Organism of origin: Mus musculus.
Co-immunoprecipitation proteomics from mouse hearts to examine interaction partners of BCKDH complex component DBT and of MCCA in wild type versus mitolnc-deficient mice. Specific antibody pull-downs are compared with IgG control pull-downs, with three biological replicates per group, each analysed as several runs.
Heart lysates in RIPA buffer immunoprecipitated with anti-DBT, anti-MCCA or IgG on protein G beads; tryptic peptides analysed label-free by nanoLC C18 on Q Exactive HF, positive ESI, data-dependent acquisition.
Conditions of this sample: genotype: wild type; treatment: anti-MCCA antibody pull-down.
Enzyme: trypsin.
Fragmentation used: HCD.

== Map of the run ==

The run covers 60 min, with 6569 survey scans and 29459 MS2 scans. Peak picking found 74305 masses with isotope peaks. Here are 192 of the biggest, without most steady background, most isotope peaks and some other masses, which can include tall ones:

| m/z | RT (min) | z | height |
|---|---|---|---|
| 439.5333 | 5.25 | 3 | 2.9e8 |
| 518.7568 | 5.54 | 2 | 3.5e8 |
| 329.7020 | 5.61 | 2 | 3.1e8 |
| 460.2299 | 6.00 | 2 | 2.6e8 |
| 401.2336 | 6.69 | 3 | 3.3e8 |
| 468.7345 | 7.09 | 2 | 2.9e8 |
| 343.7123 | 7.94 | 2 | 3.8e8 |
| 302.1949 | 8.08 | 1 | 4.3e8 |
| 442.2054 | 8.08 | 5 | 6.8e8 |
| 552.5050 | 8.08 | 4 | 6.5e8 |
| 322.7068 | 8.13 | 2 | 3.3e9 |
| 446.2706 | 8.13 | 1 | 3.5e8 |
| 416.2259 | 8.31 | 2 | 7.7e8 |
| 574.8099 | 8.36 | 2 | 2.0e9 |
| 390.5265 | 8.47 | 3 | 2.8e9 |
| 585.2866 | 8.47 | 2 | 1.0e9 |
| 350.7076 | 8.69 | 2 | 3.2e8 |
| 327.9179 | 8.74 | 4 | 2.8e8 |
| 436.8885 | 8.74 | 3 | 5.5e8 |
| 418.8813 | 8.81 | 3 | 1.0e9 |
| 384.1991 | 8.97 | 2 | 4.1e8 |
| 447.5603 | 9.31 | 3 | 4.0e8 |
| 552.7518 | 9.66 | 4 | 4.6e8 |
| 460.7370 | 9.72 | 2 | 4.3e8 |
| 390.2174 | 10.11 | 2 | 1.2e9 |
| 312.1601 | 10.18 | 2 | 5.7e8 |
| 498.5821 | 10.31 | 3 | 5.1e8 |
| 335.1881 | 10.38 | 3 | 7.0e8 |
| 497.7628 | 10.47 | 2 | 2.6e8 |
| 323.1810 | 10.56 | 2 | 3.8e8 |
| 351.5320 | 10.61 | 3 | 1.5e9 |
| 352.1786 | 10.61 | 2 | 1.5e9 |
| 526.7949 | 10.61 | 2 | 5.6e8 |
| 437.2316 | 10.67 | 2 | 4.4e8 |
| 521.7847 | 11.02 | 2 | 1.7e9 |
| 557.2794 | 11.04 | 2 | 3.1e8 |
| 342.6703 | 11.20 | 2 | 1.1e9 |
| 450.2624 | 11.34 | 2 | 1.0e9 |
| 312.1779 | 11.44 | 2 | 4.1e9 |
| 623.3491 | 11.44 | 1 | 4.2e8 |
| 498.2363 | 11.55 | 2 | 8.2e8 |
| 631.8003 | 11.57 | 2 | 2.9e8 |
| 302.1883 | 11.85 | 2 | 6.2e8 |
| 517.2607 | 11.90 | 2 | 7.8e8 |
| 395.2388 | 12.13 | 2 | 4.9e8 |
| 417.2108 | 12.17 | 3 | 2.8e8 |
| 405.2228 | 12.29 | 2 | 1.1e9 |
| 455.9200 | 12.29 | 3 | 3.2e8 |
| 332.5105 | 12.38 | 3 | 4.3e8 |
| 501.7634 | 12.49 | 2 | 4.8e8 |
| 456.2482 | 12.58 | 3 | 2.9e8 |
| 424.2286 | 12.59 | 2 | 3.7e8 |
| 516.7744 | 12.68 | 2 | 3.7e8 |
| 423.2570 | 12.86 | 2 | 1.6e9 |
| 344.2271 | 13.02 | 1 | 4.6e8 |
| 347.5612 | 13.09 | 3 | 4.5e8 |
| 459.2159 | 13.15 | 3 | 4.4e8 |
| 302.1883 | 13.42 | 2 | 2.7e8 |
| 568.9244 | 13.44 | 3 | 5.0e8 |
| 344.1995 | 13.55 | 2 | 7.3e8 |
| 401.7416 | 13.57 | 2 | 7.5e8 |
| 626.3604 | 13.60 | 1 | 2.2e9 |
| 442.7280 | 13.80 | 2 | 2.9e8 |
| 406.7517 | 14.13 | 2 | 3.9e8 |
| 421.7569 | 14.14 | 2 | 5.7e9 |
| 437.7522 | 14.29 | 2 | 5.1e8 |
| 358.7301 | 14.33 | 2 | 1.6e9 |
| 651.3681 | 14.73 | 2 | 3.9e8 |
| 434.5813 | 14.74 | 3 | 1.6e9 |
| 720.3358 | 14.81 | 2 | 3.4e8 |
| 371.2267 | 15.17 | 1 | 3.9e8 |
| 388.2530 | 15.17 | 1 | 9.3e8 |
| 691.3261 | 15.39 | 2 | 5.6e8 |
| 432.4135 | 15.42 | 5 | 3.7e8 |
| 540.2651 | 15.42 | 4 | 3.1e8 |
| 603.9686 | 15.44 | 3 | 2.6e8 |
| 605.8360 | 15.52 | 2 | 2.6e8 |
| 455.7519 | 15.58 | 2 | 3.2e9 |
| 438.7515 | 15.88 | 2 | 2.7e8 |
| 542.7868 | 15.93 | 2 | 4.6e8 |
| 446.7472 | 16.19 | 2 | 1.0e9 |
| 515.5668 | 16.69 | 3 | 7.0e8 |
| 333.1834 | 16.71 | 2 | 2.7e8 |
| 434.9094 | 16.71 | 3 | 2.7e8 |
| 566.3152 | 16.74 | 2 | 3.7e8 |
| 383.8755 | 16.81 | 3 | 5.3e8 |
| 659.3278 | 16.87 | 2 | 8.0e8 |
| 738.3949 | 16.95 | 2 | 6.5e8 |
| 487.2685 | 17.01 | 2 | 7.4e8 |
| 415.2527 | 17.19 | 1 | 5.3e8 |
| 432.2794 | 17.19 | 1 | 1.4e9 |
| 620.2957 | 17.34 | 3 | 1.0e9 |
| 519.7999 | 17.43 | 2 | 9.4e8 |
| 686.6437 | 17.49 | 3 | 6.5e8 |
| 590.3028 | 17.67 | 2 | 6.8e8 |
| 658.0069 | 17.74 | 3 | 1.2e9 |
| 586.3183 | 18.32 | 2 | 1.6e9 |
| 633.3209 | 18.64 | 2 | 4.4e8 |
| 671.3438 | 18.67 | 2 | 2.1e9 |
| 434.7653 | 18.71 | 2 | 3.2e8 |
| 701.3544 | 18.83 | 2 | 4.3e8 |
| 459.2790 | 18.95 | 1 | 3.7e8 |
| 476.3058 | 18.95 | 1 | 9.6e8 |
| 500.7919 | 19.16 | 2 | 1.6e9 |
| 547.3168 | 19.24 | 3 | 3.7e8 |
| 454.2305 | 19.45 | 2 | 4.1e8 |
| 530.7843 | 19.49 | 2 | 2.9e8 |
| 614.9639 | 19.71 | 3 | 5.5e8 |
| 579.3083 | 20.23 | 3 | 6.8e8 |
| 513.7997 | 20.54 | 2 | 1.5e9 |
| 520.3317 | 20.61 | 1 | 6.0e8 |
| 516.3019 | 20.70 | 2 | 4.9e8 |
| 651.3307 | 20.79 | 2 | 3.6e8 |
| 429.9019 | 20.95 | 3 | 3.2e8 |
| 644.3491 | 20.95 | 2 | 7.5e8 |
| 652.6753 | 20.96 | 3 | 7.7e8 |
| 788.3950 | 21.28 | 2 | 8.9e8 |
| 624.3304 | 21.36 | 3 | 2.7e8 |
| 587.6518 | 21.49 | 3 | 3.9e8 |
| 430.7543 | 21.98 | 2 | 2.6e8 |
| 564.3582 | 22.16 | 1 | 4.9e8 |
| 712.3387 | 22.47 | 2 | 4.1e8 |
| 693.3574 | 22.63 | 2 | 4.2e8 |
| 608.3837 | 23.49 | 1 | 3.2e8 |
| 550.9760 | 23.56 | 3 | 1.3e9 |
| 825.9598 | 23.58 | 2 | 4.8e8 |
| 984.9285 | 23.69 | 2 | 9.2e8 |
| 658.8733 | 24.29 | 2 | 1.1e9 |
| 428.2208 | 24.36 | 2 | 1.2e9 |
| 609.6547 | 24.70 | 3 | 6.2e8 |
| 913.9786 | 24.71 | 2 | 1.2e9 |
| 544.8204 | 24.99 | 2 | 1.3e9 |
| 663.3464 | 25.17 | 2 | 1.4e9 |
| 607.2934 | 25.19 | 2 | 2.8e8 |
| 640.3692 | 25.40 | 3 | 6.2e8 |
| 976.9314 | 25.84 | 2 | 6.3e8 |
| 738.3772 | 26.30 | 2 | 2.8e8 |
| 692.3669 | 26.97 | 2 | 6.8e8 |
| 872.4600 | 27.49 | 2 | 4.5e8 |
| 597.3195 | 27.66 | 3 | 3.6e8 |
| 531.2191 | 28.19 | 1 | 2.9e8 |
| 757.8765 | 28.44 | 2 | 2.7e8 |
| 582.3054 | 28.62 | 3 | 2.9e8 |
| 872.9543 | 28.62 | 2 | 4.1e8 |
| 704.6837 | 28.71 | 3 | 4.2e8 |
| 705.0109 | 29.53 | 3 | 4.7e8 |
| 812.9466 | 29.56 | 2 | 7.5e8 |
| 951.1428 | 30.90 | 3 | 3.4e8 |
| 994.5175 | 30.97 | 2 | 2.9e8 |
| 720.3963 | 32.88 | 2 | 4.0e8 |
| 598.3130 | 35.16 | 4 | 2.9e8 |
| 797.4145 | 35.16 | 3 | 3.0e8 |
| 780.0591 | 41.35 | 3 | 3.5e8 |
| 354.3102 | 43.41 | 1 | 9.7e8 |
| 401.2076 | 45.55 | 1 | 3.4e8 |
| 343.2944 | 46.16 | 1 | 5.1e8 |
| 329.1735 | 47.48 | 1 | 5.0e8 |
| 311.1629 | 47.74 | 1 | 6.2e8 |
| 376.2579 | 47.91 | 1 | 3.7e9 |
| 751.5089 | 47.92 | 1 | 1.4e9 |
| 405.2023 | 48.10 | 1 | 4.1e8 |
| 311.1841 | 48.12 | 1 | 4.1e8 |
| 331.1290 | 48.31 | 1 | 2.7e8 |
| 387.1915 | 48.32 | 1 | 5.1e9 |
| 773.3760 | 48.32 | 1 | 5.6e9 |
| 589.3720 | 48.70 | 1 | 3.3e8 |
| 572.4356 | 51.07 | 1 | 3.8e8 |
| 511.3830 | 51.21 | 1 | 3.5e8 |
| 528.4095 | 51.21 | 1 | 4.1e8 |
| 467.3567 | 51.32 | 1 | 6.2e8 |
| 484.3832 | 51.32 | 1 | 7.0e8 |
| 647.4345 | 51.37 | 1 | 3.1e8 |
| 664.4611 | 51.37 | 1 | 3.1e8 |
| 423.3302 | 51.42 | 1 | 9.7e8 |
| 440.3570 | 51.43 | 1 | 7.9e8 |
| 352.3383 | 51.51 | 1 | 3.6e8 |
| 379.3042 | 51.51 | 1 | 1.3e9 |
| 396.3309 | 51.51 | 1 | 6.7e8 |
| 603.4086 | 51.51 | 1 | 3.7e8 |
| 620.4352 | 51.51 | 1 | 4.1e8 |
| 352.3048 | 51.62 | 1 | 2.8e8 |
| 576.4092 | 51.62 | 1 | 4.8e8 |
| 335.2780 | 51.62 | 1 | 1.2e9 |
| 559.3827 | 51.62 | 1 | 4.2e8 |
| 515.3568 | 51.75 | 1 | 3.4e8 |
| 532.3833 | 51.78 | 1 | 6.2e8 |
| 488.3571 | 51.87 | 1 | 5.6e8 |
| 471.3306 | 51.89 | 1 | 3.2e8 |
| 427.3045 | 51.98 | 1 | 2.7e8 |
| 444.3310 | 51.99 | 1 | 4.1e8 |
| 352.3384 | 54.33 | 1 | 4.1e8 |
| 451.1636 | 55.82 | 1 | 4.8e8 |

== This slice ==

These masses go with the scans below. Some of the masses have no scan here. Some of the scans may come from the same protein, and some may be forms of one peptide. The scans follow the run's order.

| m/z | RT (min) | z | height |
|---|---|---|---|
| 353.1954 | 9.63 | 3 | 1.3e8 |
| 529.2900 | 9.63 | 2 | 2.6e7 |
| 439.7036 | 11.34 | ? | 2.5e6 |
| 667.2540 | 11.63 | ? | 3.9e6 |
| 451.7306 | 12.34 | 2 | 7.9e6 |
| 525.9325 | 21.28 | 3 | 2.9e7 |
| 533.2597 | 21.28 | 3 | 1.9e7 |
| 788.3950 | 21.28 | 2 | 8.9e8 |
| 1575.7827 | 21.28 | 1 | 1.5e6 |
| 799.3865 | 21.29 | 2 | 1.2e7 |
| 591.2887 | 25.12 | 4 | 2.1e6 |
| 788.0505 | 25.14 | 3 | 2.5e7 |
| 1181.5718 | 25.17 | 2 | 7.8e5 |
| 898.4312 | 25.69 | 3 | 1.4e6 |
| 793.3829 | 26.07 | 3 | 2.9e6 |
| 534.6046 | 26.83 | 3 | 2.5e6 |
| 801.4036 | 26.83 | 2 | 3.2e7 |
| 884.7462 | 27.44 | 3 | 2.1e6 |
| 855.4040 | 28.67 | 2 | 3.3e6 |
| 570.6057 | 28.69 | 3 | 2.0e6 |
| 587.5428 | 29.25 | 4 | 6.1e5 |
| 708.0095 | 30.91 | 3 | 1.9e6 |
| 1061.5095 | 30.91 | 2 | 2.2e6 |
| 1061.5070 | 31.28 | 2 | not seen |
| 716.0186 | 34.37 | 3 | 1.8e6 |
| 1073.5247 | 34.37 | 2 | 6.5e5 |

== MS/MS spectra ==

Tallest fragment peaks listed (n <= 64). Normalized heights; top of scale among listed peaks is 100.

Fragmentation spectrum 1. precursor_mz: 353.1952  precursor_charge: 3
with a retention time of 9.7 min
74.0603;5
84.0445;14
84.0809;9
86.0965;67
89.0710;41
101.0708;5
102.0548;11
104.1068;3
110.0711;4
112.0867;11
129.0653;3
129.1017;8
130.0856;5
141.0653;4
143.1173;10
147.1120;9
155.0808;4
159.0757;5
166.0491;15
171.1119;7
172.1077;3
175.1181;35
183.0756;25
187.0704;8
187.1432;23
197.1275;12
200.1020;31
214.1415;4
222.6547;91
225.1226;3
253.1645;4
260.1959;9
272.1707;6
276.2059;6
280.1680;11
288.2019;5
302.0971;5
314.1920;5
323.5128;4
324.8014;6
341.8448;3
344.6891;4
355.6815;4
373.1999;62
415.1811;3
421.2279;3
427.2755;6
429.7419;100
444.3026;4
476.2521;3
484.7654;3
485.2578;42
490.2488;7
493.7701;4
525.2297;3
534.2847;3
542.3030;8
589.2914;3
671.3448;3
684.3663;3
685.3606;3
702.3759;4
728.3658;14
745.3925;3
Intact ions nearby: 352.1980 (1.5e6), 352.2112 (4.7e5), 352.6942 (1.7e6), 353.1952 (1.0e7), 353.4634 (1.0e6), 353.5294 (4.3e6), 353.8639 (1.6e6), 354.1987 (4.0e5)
Fragment assignments:
- y1 +R, 175.1181
- y3 +IR, 444.3026
- y3^2, 222.6547
- y4^2 +D, 280.1680
- y5^2 +E, 344.6891
- y6 +G, 745.3925
- y6^2, 373.1999
- y7^2 +L, 429.7419
- y8^2 +Q, 493.7701
- b2 +AQ, 200.1020
- y2-NH3, 314.1920
- y3-NH3, 427.2755
- y3-NH3^2, 214.1415
- y4-NH3, 542.3030
- y5-NH3, 671.3448
- y6-NH3, 728.3658
- y7-NH3^2, 421.2279
- y8-H2O^2, 484.7654
- y8-NH3^2, 485.2578
- b2-NH3, 183.0756
- a2, 172.1077
- internal LG-CO, 143.1173
- internal GE-CO, 159.0757
- internal LG, 171.1119
- internal GE, 187.0704
- internal GED, 302.0971
- internal LGED, 415.1811
- imm(E-H2O), 84.0445
- imm(L/I), 86.0965
- imm(Q), 101.0708
- imm(E), 102.0548
- imm(R-NH3), 112.0867
Possible identities:
1. AQLGEDIRR	99%
Source protein: TFG protein (Tfg, Q9Z1A1)

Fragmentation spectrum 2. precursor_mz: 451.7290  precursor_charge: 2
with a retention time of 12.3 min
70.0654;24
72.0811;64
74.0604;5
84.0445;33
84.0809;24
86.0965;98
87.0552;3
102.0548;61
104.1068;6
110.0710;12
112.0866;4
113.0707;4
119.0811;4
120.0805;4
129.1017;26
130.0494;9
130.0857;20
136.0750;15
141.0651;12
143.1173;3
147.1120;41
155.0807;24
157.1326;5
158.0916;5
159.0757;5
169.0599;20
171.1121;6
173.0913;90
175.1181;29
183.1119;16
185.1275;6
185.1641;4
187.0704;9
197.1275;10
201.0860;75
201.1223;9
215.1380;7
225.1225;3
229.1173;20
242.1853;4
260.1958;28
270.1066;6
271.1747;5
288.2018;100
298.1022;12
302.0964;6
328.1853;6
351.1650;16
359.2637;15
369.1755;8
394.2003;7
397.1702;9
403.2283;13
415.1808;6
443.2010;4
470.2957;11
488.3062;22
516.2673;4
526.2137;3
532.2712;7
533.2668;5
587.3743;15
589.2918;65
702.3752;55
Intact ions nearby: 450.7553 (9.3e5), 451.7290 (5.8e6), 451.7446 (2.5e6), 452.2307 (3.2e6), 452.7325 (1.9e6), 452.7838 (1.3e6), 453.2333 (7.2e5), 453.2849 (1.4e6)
Fragment assignments:
- y1 +R, 175.1181
- y2 +I, 288.2018
- y3 +D, 403.2283
- y4 +E, 532.2712
- y5 +G, 589.2918
- y6 +L, 702.3752
- b2 +AQ[Deamidated], 201.0860
- y1-NH3, 158.0916
- y2-NH3, 271.1747
- a2, 173.0913
- internal LG-CO, 143.1173
- internal GE-CO, 159.0757
- internal GE-H2O, 169.0599
- internal LG, 171.1121
- internal GE, 187.0704
- internal DI-CO, 201.1223
- internal DI, 229.1173
- internal GED, 302.0964
- internal LGED, 415.1808
- imm(E-H2O), 84.0445
- imm(L/I), 86.0965
- imm(E), 102.0548
- imm(R-NH3), 112.0866
Possible identities:
1. AQ[Deamidated]LGEDIR	90%
Source protein: TFG protein (Tfg, Q9Z1A1)

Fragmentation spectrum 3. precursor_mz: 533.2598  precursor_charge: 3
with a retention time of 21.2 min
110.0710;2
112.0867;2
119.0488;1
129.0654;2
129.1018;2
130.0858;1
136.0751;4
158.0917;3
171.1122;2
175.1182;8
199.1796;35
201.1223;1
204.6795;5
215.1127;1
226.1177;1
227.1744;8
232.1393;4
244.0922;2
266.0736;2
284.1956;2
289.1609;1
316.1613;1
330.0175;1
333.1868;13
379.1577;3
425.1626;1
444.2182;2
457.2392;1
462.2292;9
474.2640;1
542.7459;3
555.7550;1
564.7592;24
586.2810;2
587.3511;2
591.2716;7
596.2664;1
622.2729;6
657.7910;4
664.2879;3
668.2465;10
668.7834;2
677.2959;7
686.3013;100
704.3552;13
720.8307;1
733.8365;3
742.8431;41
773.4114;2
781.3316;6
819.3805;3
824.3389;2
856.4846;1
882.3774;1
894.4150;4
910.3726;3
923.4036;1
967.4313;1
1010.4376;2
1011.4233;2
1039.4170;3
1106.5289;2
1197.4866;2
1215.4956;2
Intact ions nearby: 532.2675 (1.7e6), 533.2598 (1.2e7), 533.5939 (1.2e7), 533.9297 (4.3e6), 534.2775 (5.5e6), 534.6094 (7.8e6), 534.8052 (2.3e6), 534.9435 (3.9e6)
Fragment assignments:
- y1 +R, 175.1182
- y2 +G, 232.1393
- y3 +T, 333.1868
- y4 +E, 462.2292
- y5 +E, 591.2716
- y6 +L, 704.3552
- y7 +D, 819.3805
- y10 +TSV, 1106.5289
- y11^2 +D[Cation:Na], 622.2729
- y12^2 +A, 657.7910
- y13^2 +G, 686.3013
- y14^2 +L, 742.8431
- b2 +IL, 227.1744
- b3 +G, 284.1956
- b9, 894.4150
- y1-NH3, 158.0917
- y2-NH3, 215.1127
- y3-NH3, 316.1613
- y4-H2O, 444.2182
- y13-H2O^2, 677.2959
- y14-H2O^2, 733.8365
- a2, 199.1796
- internal GA, 129.0654
- internal LG, 171.1122
- internal GAD[Cation:Na], 266.0736
- internal LGAD[Cation:Na], 379.1577
- internal D[Cation:Na]TSV, 425.1626
- imm(R-NH3), 112.0867
Possible identities:
1. ILGADTSVDLEETGR, carrying a sodium ion in place of a proton (+21.982 Da) at an undetermined site	90%
Source protein: ATP synthase F(1) complex subunit alpha, mitochondrial (Atp5f1a, Q03265)

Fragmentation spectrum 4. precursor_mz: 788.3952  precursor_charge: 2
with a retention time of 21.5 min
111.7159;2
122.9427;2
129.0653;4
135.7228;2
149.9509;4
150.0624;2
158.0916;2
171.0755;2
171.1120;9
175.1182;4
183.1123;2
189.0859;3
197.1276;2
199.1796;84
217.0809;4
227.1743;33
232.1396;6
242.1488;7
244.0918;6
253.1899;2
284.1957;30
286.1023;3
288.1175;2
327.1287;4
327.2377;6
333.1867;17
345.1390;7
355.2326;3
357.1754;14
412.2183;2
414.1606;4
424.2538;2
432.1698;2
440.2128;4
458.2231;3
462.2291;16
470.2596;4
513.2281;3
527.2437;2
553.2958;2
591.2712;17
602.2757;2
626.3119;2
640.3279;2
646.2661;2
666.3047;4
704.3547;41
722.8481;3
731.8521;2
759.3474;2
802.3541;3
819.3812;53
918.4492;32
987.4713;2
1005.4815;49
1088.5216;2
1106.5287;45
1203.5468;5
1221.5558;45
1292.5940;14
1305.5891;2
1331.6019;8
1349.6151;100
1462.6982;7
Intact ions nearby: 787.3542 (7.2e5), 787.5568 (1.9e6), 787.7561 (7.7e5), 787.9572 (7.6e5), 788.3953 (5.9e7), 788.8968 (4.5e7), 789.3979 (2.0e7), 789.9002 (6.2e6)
Against scan 3, this peptide measures about 21.98 Da lighter. Shared peaks include scan 3's y1, y2, y3, y4, y5, y6, y7 and y10. Moved by the same mass, divided by the ion's charge: scan 3's y14^2 to 731.8521.
Fragment assignments:
- y1 +R, 175.1182
- y2 +G, 232.1396
- y3 +T, 333.1867
- y4 +E, 462.2291
- y5 +E, 591.2712
- y6 +L, 704.3547
- y7 +D, 819.3812
- y8 +V, 918.4492
- y9 +S, 1005.4815
- y10 +T, 1106.5287
- y11 +D, 1221.5558
- y12 +A, 1292.5940
- y13 +G, 1349.6151
- y14 +L, 1462.6982
- y14^2, 731.8521
- b2 +IL, 227.1743
- b3 +G, 284.1957
- b4 +A, 355.2326
- b5 +D, 470.2596
- y1-NH3, 158.0916
- y7-NH3, 802.3541
- y9-H2O, 987.4713
- y10-H2O, 1088.5216
- y11-H2O, 1203.5468
- y11-H2O^2, 602.2757
- y13-H2O, 1331.6019
- y13-H2O^2, 666.3047
- y14-H2O^2, 722.8481
- b6-H2O, 553.2958
- b7-H2O, 640.3279
- a2, 199.1796
- a4, 327.2377
- internal GA, 129.0653
- internal TS-H2O, 171.0755
- internal LG, 171.1120
- internal TS, 189.0859
- internal DT, 217.0809
- internal LGA, 242.1488
- internal GAD, 244.0918
- internal ADT, 288.1175
- internal GADT, 345.1390
- internal LGAD, 357.1754
Possible identities:
1. ILGADTSVDLEETGR	99%
Source protein: ATP synthase F(1) complex subunit alpha, mitochondrial (Atp5f1a, Q03265)

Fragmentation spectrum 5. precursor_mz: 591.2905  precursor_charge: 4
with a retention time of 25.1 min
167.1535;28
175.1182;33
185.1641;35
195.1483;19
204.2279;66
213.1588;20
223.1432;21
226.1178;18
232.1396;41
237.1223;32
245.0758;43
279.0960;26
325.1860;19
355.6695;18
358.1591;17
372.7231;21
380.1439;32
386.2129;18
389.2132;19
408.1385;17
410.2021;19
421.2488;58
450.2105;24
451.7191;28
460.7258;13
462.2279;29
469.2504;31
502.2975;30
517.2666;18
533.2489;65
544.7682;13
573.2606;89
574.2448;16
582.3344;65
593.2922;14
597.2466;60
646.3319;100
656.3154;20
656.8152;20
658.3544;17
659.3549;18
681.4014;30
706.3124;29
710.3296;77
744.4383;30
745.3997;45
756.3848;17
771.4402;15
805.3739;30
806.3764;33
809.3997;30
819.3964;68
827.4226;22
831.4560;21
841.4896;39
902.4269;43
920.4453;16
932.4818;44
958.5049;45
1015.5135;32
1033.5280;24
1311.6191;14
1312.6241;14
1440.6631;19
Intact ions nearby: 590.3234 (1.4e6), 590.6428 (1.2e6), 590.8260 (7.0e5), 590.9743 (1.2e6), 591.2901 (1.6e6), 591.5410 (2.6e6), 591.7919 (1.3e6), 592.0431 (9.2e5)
Fragment assignments:
- y1 +R, 175.1182
- y3 +M[Oxidation]Q, 450.2105
- y4 +M[Oxidation], 597.2466
- y5 +L, 710.3296
- y5^2, 355.6695
- y6 +V, 809.3997
- b7, 819.3964
- b7^2, 410.2021
- b8 +I, 932.4818
- b9 +T, 1033.5280
- b9^2, 517.2666
- b11 +YD, 1311.6191
- b11^2, 656.3154
- b12 +E, 1440.6631
- y3-CH4SO, 386.2129
- y4-CH4SO, 533.2489
- y5-CH4SO, 646.3319
- y6-CH4SO, 745.3997
- b9-H2O, 1015.5135
- internal EDI, 358.1591
- internal TYD, 380.1439
- internal YDE, 408.1385
- internal PIHNED, 706.3124
- b11^2 13C, 656.8152
- b11 13C, 1312.6241
Possible identities:
1. IPIHNEDITYDELVLM[Oxidation]M[Oxidation]QR	99%
Source protein: TFG protein (Tfg, Q9Z1A1)

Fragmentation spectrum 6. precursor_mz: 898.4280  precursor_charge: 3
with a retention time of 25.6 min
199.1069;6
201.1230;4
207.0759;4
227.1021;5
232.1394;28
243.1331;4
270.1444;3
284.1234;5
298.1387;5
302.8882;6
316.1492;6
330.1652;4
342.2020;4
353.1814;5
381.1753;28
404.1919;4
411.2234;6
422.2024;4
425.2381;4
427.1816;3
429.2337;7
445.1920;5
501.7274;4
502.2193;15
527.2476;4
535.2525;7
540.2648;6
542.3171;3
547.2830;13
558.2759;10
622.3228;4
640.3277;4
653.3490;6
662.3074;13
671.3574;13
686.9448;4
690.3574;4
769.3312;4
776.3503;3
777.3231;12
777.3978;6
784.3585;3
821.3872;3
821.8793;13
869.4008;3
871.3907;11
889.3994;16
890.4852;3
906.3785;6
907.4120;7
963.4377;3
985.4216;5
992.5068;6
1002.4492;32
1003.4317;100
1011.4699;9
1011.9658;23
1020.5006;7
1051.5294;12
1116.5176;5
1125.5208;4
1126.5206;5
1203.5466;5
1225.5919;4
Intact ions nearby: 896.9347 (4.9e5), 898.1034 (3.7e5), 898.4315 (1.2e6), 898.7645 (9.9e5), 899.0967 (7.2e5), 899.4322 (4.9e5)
Fragment assignments:
- y2 +GR, 232.1394
- y5 +TVD, 547.2830
- y6 +D, 662.3074
- y8 +EN[Deamidated], 906.3785
- y9 +P, 1003.4317
- y9^2, 502.2193
- y10 +I, 1116.5176
- y11 +S, 1203.5466
- y16^2, 821.8793
- y19^2 +PGE, 963.4377
- y20^2 +P, 1011.9658
- b3 +LLD, 342.2020
- b4 +S, 429.2337
- b5 +L, 542.3171
- b6 +E, 671.3574
- b10, 1051.5294
- y9-H2O, 985.4216
- b4-H2O, 411.2234
- b6-H2O, 653.3490
- internal EP-CO, 199.1069
- internal SL, 201.1230
- internal EP, 227.1021
- internal LE, 243.1331
- internal PGE, 284.1234
- internal LDS-H2O, 298.1387
- internal LDS, 316.1492
- internal SLE, 330.1652
- internal EPPG, 381.1753
- internal DSLE, 445.1920
- internal PGPSTS, 527.2476
- internal PPGEPG, 535.2525
Possible identities:
1. LLDSLEPPGEPGPSTSIPEN[Deamidated]DTVDGR	95%
Source protein: TFG protein (Tfg, Q9Z1A1)

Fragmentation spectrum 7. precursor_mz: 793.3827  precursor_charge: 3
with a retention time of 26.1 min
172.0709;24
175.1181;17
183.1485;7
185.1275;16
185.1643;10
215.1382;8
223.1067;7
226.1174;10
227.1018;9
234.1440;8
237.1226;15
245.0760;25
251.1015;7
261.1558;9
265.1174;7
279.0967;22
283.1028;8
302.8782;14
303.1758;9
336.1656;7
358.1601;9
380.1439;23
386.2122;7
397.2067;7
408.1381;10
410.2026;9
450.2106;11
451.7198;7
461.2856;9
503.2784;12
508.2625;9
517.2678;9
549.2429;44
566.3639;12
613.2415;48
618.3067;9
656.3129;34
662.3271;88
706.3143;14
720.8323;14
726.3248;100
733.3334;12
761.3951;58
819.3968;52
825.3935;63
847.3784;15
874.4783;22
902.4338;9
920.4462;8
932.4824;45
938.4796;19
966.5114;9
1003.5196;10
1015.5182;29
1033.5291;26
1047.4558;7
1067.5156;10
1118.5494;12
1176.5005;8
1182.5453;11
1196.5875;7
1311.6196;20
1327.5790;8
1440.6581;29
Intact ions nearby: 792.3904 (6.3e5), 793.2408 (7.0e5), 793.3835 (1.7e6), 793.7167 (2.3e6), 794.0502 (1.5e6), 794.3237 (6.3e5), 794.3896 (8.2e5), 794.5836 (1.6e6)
Compared with scan 5, the neutral mass is about 15.99 Da heavier. Shared peaks include that scan's b8, b9, b9^2, b11, b11^2, b12, y1 and y3. Moved by the same mass: that scan's y4 to 613.2415, y5 to 726.3248, y6 to 825.3935.
Fragment assignments:
- y1 +R, 175.1181
- y2 +Q, 303.1758
- y3 +M[Oxidation], 450.2106
- y4 +M[Dioxidation], 613.2415
- y5 +L, 726.3248
- y6 +V, 825.3935
- y7 +L, 938.4796
- y8 +E, 1067.5156
- y9 +D, 1182.5453
- b4, 461.2856
- b7 +NED, 819.3968
- b7^2, 410.2026
- b8 +I, 932.4824
- b9 +T, 1033.5291
- b9^2, 517.2678
- b10 +Y, 1196.5875
- b11 +D, 1311.6196
- b11^2, 656.3129
- b12 +E, 1440.6581
- b12^2, 720.8323
- y3-CH4SO, 386.2122
- y4-CH4SO, 549.2429
- y5-CH4SO, 662.3271
- y6-CH4SO, 761.3951
- y7-CH4SO, 874.4783
- y8-CH4SO, 1003.5196
- y9-CH4SO, 1118.5494
- b9-H2O, 1015.5182
- b9-H2O^2, 508.2625
- a2, 183.1485
- internal IT, 215.1382
- internal TY-CO, 237.1226
- internal ED, 245.0760
- internal YD-CO, 251.1015
- internal TY, 265.1174
- internal YD, 279.0967
- internal EDI, 358.1601
- internal TYD, 380.1439
- internal YDE, 408.1381
- internal PIHNED, 706.3143
Possible identities:
1. IPIHNEDITYDELVLM[Dioxidation]M[Oxidation]QR	90%
Source protein: TFG protein (Tfg, Q9Z1A1)

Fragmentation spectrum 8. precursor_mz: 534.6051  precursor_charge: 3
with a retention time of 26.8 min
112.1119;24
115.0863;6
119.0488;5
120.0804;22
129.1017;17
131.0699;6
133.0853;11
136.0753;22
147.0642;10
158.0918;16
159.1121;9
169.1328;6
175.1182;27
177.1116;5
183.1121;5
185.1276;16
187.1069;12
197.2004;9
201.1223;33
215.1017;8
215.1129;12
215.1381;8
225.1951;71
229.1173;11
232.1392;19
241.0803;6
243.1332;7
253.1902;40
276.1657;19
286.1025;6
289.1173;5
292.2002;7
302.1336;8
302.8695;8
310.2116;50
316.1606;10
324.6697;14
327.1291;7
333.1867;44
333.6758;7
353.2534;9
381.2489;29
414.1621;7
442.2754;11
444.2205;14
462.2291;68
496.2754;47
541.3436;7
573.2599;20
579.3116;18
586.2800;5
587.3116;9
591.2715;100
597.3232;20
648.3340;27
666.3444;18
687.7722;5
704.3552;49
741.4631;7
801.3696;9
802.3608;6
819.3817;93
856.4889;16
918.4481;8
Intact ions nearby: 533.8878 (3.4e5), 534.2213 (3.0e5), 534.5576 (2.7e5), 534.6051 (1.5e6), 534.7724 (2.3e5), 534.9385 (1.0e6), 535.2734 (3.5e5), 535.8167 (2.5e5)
Compared with scan 4, this peptide measures about 26.02 Da heavier. Recurring here: that scan's y1, y2, y3, y4, y5, y6, y7 and y8. Shifted by that mass: that scan's b2 to 253.1902, b3 to 310.2116, b4 to 381.2489, b5 to 496.2754.
Fragment assignments:
- y1 +R, 175.1182
- y2 +G, 232.1392
- y3 +T, 333.1867
- y4 +E, 462.2291
- y5 +E, 591.2715
- y6 +L, 704.3552
- y7 +D, 819.3817
- y8 +V, 918.4481
- b2 +[Delta:H(2)C(2)]-IL, 253.1902
- b3 +G, 310.2116
- b4 +A, 381.2489
- b5 +D, 496.2754
- b6 +T, 597.3232
- y1-NH3, 158.0918
- y2-NH3, 215.1129
- y3-NH3, 316.1606
- y4-H2O, 444.2205
- y5-H2O, 573.2599
- y7-H2O, 801.3696
- y7-NH3, 802.3608
- b3-H2O, 292.2002
- b6-H2O, 579.3116
- b7-H2O, 666.3444
- a1, 112.1119
- a2, 225.1951
- a4, 353.2534
- internal SV-CO, 159.1121
- internal SV, 187.1069
- internal DL-CO, 201.1223
- internal VD, 215.1017
- internal LE-CO, 215.1381
- internal DL, 229.1173
- internal LE, 243.1332
- internal SVD, 302.1336
Possible identities:
1. [Delta:H(2)C(2)]-ILGADTSVDLEETGR	90%
Source protein: ATP synthase F(1) complex subunit alpha, mitochondrial (Atp5f1a, Q03265)

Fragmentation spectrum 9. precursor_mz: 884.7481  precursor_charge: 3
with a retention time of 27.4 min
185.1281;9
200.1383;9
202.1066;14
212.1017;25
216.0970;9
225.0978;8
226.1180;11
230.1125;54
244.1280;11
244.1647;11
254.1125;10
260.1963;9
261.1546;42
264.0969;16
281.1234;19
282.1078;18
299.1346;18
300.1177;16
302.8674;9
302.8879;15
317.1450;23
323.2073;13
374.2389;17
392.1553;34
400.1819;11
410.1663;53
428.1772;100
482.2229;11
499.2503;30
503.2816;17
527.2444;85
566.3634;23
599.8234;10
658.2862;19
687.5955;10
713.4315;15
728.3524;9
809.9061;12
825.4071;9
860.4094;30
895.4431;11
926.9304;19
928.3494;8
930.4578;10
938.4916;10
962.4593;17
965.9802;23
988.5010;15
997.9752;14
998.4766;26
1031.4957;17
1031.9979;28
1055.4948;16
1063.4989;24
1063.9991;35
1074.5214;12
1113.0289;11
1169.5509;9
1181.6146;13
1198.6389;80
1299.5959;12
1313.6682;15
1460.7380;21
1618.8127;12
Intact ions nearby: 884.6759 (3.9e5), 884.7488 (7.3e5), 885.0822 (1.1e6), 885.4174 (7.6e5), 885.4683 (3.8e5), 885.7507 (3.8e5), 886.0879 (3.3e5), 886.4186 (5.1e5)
Fragment assignments:
- y2 +NK, 261.1546
- y3 +I, 374.2389
- y4 +E, 503.2816
- y7 +NQD, 860.4094
- y8 +K, 988.5010
- y10 +PL, 1198.6389
- y10^2, 599.8234
- y11 +D, 1313.6682
- y12 +F, 1460.7380
- y14 +SA, 1618.8127
- y14^2, 809.9061
- y16^2 +SM[Oxidation], 926.9304
- y17^2 +A, 962.4593
- y18^2 +A, 997.9752
- y19^2 +M, 1063.4989
- y20^2 +V, 1113.0289
- b3 +[Gln->pyro-Glu]-QST, 300.1177
- b4 +Q, 428.1772
- b5 +V, 527.2444
- b6 +M, 658.2862
- y2-NH3, 244.1280
- y6-H2O, 728.3524
- y10-NH3, 1181.6146
- y17-CH4SO^2, 930.4578
- y18-CH4SO^2, 965.9802
- y19-CH4SO^2, 1031.4957
- b3-H2O, 282.1078
- b4-H2O, 410.1663
- a4, 400.1819
- a5, 499.2503
- internal TQ-H2O, 212.1017
- internal TQ, 230.1125
- internal STQ-H2O, 299.1346
- internal STQ, 317.1450
- y18^2 13C, 998.4766
- y19-CH4SO^2 13C, 1031.9979
- y19^2 13C, 1063.9991
Possible identities:
1. [Gln->pyro-Glu]-QSTQVMAASM[Oxidation]SAFDPLKNQDEINK	99%
Source protein: TFG protein (Tfg, Q9Z1A1)

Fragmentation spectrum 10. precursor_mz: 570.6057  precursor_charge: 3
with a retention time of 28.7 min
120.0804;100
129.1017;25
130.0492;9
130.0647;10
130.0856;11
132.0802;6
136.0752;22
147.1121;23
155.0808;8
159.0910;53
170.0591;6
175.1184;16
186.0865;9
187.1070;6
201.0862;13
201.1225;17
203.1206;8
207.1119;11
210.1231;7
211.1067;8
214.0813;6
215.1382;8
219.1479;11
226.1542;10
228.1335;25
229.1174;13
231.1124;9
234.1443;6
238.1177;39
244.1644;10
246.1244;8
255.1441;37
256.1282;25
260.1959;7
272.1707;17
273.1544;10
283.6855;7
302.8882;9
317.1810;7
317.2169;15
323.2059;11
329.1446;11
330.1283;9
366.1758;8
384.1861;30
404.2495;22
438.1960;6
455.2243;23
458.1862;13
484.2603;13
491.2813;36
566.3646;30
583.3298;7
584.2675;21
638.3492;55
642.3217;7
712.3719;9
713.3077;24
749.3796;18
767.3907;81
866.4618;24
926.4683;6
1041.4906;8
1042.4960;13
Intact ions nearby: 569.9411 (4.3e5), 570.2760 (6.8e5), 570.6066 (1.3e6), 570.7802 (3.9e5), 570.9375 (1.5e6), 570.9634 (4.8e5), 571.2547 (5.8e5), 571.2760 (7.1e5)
Fragment assignments:
- y1 +K, 147.1121
- y2 +L, 260.1959
- y3 +G, 317.2169
- y4 +S, 404.2495
- y5 +S, 491.2813
- y6 +F, 638.3492
- y7 +E, 767.3907
- y8 +V, 866.4618
- b2 +[Acetyl]-NV, 256.1282
- b3 +Q, 384.1861
- b4 +A, 455.2243
- b5 +E, 584.2675
- b6 +E, 713.3077
- y1-H2O, 129.1017
- y1-NH3, 130.0856
- y7-H2O, 749.3796
- b2-H2O, 238.1177
- b3-H2O, 366.1758
- b4-NH3, 438.1960
- a2, 228.1335
- internal AE, 201.0862
- internal VE-CO, 201.1225
- internal VE-H2O, 211.1067
- internal VE, 229.1174
- internal QAE, 329.1446
- internal AEE, 330.1283
- internal QAEE, 458.1862
- imm(F), 120.0804
Possible identities:
1. [Acetyl]-NVQAEEMVEFSSGLK	85%
2. none of these	15%
Source protein: ATP synthase F(1) complex subunit alpha, mitochondrial (Atp5f1a, Q03265)

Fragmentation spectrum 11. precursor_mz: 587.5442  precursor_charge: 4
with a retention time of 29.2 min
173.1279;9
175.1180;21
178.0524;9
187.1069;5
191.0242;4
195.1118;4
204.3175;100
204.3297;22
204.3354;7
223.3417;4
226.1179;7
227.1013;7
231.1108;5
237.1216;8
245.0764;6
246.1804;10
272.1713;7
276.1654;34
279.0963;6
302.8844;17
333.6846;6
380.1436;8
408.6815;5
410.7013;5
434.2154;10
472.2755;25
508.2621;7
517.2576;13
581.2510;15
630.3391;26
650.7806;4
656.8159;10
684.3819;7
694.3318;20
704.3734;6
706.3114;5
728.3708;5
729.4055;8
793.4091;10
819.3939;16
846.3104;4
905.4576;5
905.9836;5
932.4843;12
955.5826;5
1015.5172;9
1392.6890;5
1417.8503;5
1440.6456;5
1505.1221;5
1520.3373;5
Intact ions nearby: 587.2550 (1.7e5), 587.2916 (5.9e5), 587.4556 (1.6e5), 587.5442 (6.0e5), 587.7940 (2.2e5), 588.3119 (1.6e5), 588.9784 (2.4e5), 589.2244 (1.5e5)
Fragment assignments:
- y1 +R, 175.1180
- y3 +MQ, 434.2154
- y4 +M[Oxidation], 581.2510
- y5 +L, 694.3318
- y6 +V, 793.4091
- b6, 704.3734
- b7 +D, 819.3939
- b8 +I, 932.4843
- b9^2 +T, 517.2576
- b12 +YDE, 1440.6456
- y5-CH4SO, 630.3391
- y6-CH4SO, 729.4055
- b9-H2O, 1015.5172
- b9-H2O^2, 508.2621
- internal TYD, 380.1436
- internal PIHNED, 706.3114
Possible identities:
1. IPIHNEDITYDELVLM[Oxidation]MQR with an M+1 precursor	95%
Source protein: TFG protein (Tfg, Q9Z1A1)

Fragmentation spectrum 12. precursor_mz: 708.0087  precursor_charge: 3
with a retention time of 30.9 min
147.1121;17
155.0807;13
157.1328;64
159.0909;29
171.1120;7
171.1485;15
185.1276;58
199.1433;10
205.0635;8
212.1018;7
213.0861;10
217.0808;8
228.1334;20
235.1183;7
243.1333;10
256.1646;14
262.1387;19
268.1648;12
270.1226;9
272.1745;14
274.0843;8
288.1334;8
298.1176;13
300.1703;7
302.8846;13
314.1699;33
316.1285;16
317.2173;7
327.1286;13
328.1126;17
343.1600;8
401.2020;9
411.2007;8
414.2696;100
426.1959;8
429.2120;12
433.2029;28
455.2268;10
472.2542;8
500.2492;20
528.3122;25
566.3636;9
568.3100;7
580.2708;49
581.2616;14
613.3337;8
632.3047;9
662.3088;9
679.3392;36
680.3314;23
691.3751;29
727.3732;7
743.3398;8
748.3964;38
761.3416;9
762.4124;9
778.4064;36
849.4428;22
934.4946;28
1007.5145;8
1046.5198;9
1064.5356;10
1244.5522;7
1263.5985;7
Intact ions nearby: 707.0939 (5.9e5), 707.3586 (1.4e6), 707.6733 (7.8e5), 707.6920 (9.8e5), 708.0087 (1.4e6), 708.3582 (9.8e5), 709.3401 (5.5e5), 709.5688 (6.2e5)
Fragment assignments:
- y1 +K, 147.1121
- y2 +D, 262.1387
- y4 +GN, 433.2029
- y5 +F, 580.2708
- y6 +V, 679.3392
- y7 +V, 778.4064
- y9 +GV, 934.4946
- b2 +GM[Oxidation], 205.0635
- b6, 632.3047
- b7 +E, 761.3416
- b12, 1244.5522
- y6-NH3, 662.3088
- b3-H2O, 274.0843
- b6-CH4SO, 568.3100
- b7-H2O, 743.3398
- internal VGV, 256.1646
- internal PDN[Deamidated], 328.1126
Possible identities:
1. GM[Oxidation]SLNLEPDN[Deamidated]VGVVVFGNDK with an M+1 precursor	90%
Source protein: ATP synthase F(1) complex subunit alpha, mitochondrial (Atp5f1a, Q03265)

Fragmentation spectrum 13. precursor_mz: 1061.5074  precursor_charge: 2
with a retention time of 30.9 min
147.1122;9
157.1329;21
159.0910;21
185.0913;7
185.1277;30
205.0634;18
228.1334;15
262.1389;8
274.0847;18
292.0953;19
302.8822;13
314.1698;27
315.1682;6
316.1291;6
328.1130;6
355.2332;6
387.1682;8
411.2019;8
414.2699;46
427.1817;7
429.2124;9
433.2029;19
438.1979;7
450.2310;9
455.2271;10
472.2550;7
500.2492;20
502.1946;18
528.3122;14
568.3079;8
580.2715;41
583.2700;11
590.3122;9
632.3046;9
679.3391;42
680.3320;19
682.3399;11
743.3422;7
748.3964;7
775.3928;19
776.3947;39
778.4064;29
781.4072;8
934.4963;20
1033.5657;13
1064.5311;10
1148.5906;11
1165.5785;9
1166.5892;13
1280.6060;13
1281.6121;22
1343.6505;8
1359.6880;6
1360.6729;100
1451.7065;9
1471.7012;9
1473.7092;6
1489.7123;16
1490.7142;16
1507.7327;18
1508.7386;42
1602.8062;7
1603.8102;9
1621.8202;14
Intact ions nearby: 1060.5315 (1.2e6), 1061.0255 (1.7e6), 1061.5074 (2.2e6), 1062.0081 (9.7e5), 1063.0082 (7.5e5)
Fragment assignments:
- y1 +K, 147.1122
- y2 +D, 262.1389
- y4 +GN, 433.2029
- y5 +F, 580.2715
- y6 +V, 679.3391
- y7 +V, 778.4064
- y9 +GV, 934.4963
- y10 +V, 1033.5657
- y11 +N[Deamidated], 1148.5906
- y13 +PD, 1360.6729
- y14 +E, 1489.7123
- y15 +L, 1602.8062
- b2 +GM[Oxidation], 205.0634
- b3 +S, 292.0953
- b6 +LNL, 632.3046
- y13-NH3, 1343.6505
- y14-H2O, 1471.7012
- b3-H2O, 274.0847
- b4-H2O, 387.1682
- b5-CH4SO, 455.2271
- b5-NH3, 502.1946
- b6-CH4SO, 568.3079
- b7-H2O, 743.3422
- internal LN, 228.1334
- internal SLN, 315.1682
- internal PDN[Deamidated], 328.1130
- internal VGVV, 355.2332
- internal PDN[Deamidated]V, 427.1817
- internal PDN[Deamidated]VGV, 583.2700
- y14 13C, 1490.7142
- y15 13C, 1603.8102
Possible identities:
1. GM[Oxidation]SLNLEPDN[Deamidated]VGVVVFGNDK with an M+1 precursor	90%
Source protein: ATP synthase F(1) complex subunit alpha, mitochondrial (Atp5f1a, Q03265)

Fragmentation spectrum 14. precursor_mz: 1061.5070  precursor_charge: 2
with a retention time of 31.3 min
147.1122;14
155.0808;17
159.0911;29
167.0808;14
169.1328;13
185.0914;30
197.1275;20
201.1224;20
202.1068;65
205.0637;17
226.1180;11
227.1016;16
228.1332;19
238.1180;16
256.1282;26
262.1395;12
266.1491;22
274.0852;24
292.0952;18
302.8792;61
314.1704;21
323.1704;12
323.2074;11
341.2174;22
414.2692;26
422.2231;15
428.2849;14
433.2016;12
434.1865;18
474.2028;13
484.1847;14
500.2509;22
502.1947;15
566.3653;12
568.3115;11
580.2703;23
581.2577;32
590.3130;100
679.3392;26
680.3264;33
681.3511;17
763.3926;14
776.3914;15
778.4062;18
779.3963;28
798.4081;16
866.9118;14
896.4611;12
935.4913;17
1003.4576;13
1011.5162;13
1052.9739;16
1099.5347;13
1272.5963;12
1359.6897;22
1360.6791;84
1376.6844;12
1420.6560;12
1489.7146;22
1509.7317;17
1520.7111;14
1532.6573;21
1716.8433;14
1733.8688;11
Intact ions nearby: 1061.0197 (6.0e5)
Fragment assignments:
- y1 +K, 147.1122
- y2 +D, 262.1395
- y4 +GN[Deamidated], 434.1865
- y5 +F, 581.2577
- y6 +V, 680.3264
- y7 +V, 779.3963
- y9 +GV, 935.4913
- y13, 1360.6791
- y14 +E, 1489.7146
- y16 +NL, 1716.8433
- b2 +GM[Oxidation], 205.0637
- b3 +S, 292.0952
- b3-H2O, 274.0852
- b5-NH3, 502.1947
- b6-CH4SO, 568.3115
- internal LNL, 341.2174
Possible identities:
1. GM[Oxidation]SLNLEPDNVGVVVFGN[Deamidated]DK with an M+1 precursor	85%
2. GM[Oxidation]SLN[Deamidated]LEPDNVGVVVFGN[Deamidated]DK	5%
Source protein: ATP synthase F(1) complex subunit alpha, mitochondrial (Atp5f1a, Q03265)

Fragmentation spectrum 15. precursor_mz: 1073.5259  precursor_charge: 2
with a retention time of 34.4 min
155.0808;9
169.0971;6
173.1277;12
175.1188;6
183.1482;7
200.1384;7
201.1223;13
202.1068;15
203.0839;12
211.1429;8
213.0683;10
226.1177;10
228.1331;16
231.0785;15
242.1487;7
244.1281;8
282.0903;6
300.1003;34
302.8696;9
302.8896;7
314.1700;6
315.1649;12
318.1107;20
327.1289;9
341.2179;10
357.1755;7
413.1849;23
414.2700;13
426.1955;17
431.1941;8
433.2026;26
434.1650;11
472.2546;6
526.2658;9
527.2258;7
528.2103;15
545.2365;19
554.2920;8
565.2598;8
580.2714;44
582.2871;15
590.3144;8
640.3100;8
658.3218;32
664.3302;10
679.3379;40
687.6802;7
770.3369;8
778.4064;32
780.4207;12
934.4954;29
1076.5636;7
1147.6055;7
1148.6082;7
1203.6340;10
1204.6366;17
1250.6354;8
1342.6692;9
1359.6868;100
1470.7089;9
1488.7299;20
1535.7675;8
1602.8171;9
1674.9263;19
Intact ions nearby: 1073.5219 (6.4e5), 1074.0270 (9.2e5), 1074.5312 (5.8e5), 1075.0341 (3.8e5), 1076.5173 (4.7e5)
Fragment assignments:
- y4, 433.2026
- y5 +F, 580.2714
- y6 +V, 679.3379
- y7 +V, 778.4064
- y9 +GV, 934.4954
- y11 +NV, 1147.6055
- y13 +PD, 1359.6868
- y14 +E, 1488.7299
- b2 +[Delta:H(2)C(2)]-GM[Oxidation], 231.0785
- b3 +S, 318.1107
- b4 +L, 431.1941
- b5 +N, 545.2365
- b6 +L, 658.3218
- y2-H2O, 244.1281
- y13-NH3, 1342.6692
- y14-H2O, 1470.7089
- b2-H2O, 213.0683
- b3-H2O, 300.1003
- b4-H2O, 413.1849
- b5-H2O, 527.2258
- b5-NH3, 528.2103
- b6-H2O, 640.3100
- b7-NH3, 770.3369
- a2, 203.0839
- internal SL-CO, 173.1277
- internal LN-CO, 200.1384
- internal SL, 201.1223
- internal LN, 228.1331
- internal SLN, 315.1649
- internal PDN, 327.1289
- internal LNL, 341.2179
- internal NLE, 357.1755
- internal PDNV, 426.1955
- internal FGND, 434.1650
- internal PDNVGV, 582.2871
- y11 13C, 1148.6082
Possible identities:
1. [Delta:H(2)C(2)]-GM[Oxidation]SLNLEPDNVGVVVFGNDK	70%
2. none of these	30%
Source protein: ATP synthase F(1) complex subunit alpha, mitochondrial (Atp5f1a, Q03265), if the peptide is right

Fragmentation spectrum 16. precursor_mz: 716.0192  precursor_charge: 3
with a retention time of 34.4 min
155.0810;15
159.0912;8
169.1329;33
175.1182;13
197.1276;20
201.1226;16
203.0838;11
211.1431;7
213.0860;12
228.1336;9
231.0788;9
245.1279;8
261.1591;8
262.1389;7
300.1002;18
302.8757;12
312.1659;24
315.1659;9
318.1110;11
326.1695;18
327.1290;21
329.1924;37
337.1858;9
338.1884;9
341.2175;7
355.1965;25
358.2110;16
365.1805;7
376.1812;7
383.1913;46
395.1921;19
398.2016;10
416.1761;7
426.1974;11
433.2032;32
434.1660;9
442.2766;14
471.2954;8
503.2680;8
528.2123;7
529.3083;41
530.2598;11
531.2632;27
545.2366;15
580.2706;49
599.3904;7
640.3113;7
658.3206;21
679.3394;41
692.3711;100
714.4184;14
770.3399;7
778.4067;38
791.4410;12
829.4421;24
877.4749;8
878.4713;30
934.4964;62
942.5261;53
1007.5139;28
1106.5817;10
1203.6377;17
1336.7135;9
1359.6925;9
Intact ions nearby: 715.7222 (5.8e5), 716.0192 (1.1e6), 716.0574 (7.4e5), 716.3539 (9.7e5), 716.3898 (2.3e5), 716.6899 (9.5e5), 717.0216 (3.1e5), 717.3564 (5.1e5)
Fragment assignments:
- y2 +DK, 262.1389
- y3 +N, 376.1812
- y4 +G, 433.2032
- y5 +F, 580.2706
- y6 +V, 679.3394
- y7 +V, 778.4067
- y8 +V, 877.4749
- y9 +G, 934.4964
- y13, 1359.6925
- b2 +[Acetyl]-GM, 231.0788
- b3 +S, 318.1110
- b5 +LN, 545.2366
- b6 +L, 658.3206
- y4-NH3, 416.1761
- b3-H2O, 300.1002
- b5-NH3, 528.2123
- b6-H2O, 640.3113
- b7-NH3, 770.3399
- a2, 203.0838
- internal SLN, 315.1659
- internal PDN, 327.1290
- internal LNL, 341.2175
- internal PDNV, 426.1974
- internal FGND, 434.1660
Possible identities:
1. [Acetyl]-GMSLNLEPDNVGVVVFGNDK	80%
2. none of these	20%
Source protein: ATP synthase F(1) complex subunit alpha, mitochondrial (Atp5f1a, Q03265), if the peptide is right

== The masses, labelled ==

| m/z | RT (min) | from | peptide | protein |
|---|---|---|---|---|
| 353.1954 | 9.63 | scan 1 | AQLGEDIRR | Tfg |
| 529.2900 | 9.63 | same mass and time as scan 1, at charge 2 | AQLGEDIRR | Tfg |
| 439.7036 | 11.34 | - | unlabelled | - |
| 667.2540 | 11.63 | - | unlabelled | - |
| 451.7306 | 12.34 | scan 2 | AQ[Deamidated]LGEDIR | Tfg |
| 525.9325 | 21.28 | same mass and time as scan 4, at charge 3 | ILGADTSVDLEETGR | Atp5f1a |
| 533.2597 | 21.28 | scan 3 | ILGADTSVDLEETGR, carrying a sodium ion in place of a proton (+21.982 Da) at an undetermined site | Atp5f1a |
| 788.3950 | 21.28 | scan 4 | ILGADTSVDLEETGR | Atp5f1a |
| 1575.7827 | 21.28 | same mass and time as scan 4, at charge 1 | ILGADTSVDLEETGR | Atp5f1a |
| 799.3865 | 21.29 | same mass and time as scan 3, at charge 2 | ILGADTSVDLEETGR and a sodium ion in place of a proton (+21.982 Da), position not fixed by the fragments | Atp5f1a |
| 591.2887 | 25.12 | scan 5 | IPIHNEDITYDELVLM[Oxidation]M[Oxidation]QR | Tfg |
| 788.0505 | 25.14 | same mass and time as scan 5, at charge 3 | IPIHNEDITYDELVLM[Oxidation]M[Oxidation]QR | Tfg |
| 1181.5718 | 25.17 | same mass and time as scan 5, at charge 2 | IPIHNEDITYDELVLM[Oxidation]M[Oxidation]QR | Tfg |
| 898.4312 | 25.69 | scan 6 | LLDSLEPPGEPGPSTSIPEN[Deamidated]DTVDGR | Tfg |
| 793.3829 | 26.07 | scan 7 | IPIHNEDITYDELVLM[Dioxidation]M[Oxidation]QR | Tfg |
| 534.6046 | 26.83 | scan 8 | [Delta:H(2)C(2)]-ILGADTSVDLEETGR | Atp5f1a |
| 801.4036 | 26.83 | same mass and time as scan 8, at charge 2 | [Delta:H(2)C(2)]-ILGADTSVDLEETGR | Atp5f1a |
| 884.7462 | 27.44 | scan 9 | [Gln->pyro-Glu]-QSTQVMAASM[Oxidation]SAFDPLKNQDEINK | Tfg |
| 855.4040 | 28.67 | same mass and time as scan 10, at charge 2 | [Acetyl]-NVQAEEMVEFSSGLK | Atp5f1a |
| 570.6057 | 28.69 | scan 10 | [Acetyl]-NVQAEEMVEFSSGLK | Atp5f1a |
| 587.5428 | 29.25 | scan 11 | IPIHNEDITYDELVLM[Oxidation]MQR with an M+1 precursor | Tfg |
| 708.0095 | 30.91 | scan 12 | GM[Oxidation]SLNLEPDN[Deamidated]VGVVVFGNDK with an M+1 precursor | Atp5f1a |
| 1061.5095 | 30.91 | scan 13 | GM[Oxidation]SLNLEPDN[Deamidated]VGVVVFGNDK with an M+1 precursor | Atp5f1a |
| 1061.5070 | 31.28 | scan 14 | GM[Oxidation]SLNLEPDNVGVVVFGN[Deamidated]DK with an M+1 precursor | Atp5f1a |
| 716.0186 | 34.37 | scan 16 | [Acetyl]-GMSLNLEPDNVGVVVFGNDK (uncertain) | Atp5f1a, if the peptide is right |
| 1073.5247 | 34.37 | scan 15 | [Delta:H(2)C(2)]-GM[Oxidation]SLNLEPDNVGVVVFGNDK (uncertain) | Atp5f1a, if the peptide is right |

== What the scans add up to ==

- Scans 1, 2, 5, 6, 7, 9 and 11: 5 peptides of TFG protein (Tfg, Q9Z1A1). These scans cover residues 15-42, 119-144 and 157-180 of its 397 residues.
- Scans 3, 4, 8, 10, 12, 13 and 14: 3 peptides of ATP synthase F(1) complex subunit alpha, mitochondrial (Atp5f1a, Q03265). These scans cover residues 59-73 and 89-123 of its 553 residues. Scans 15 and 16 may belong here too.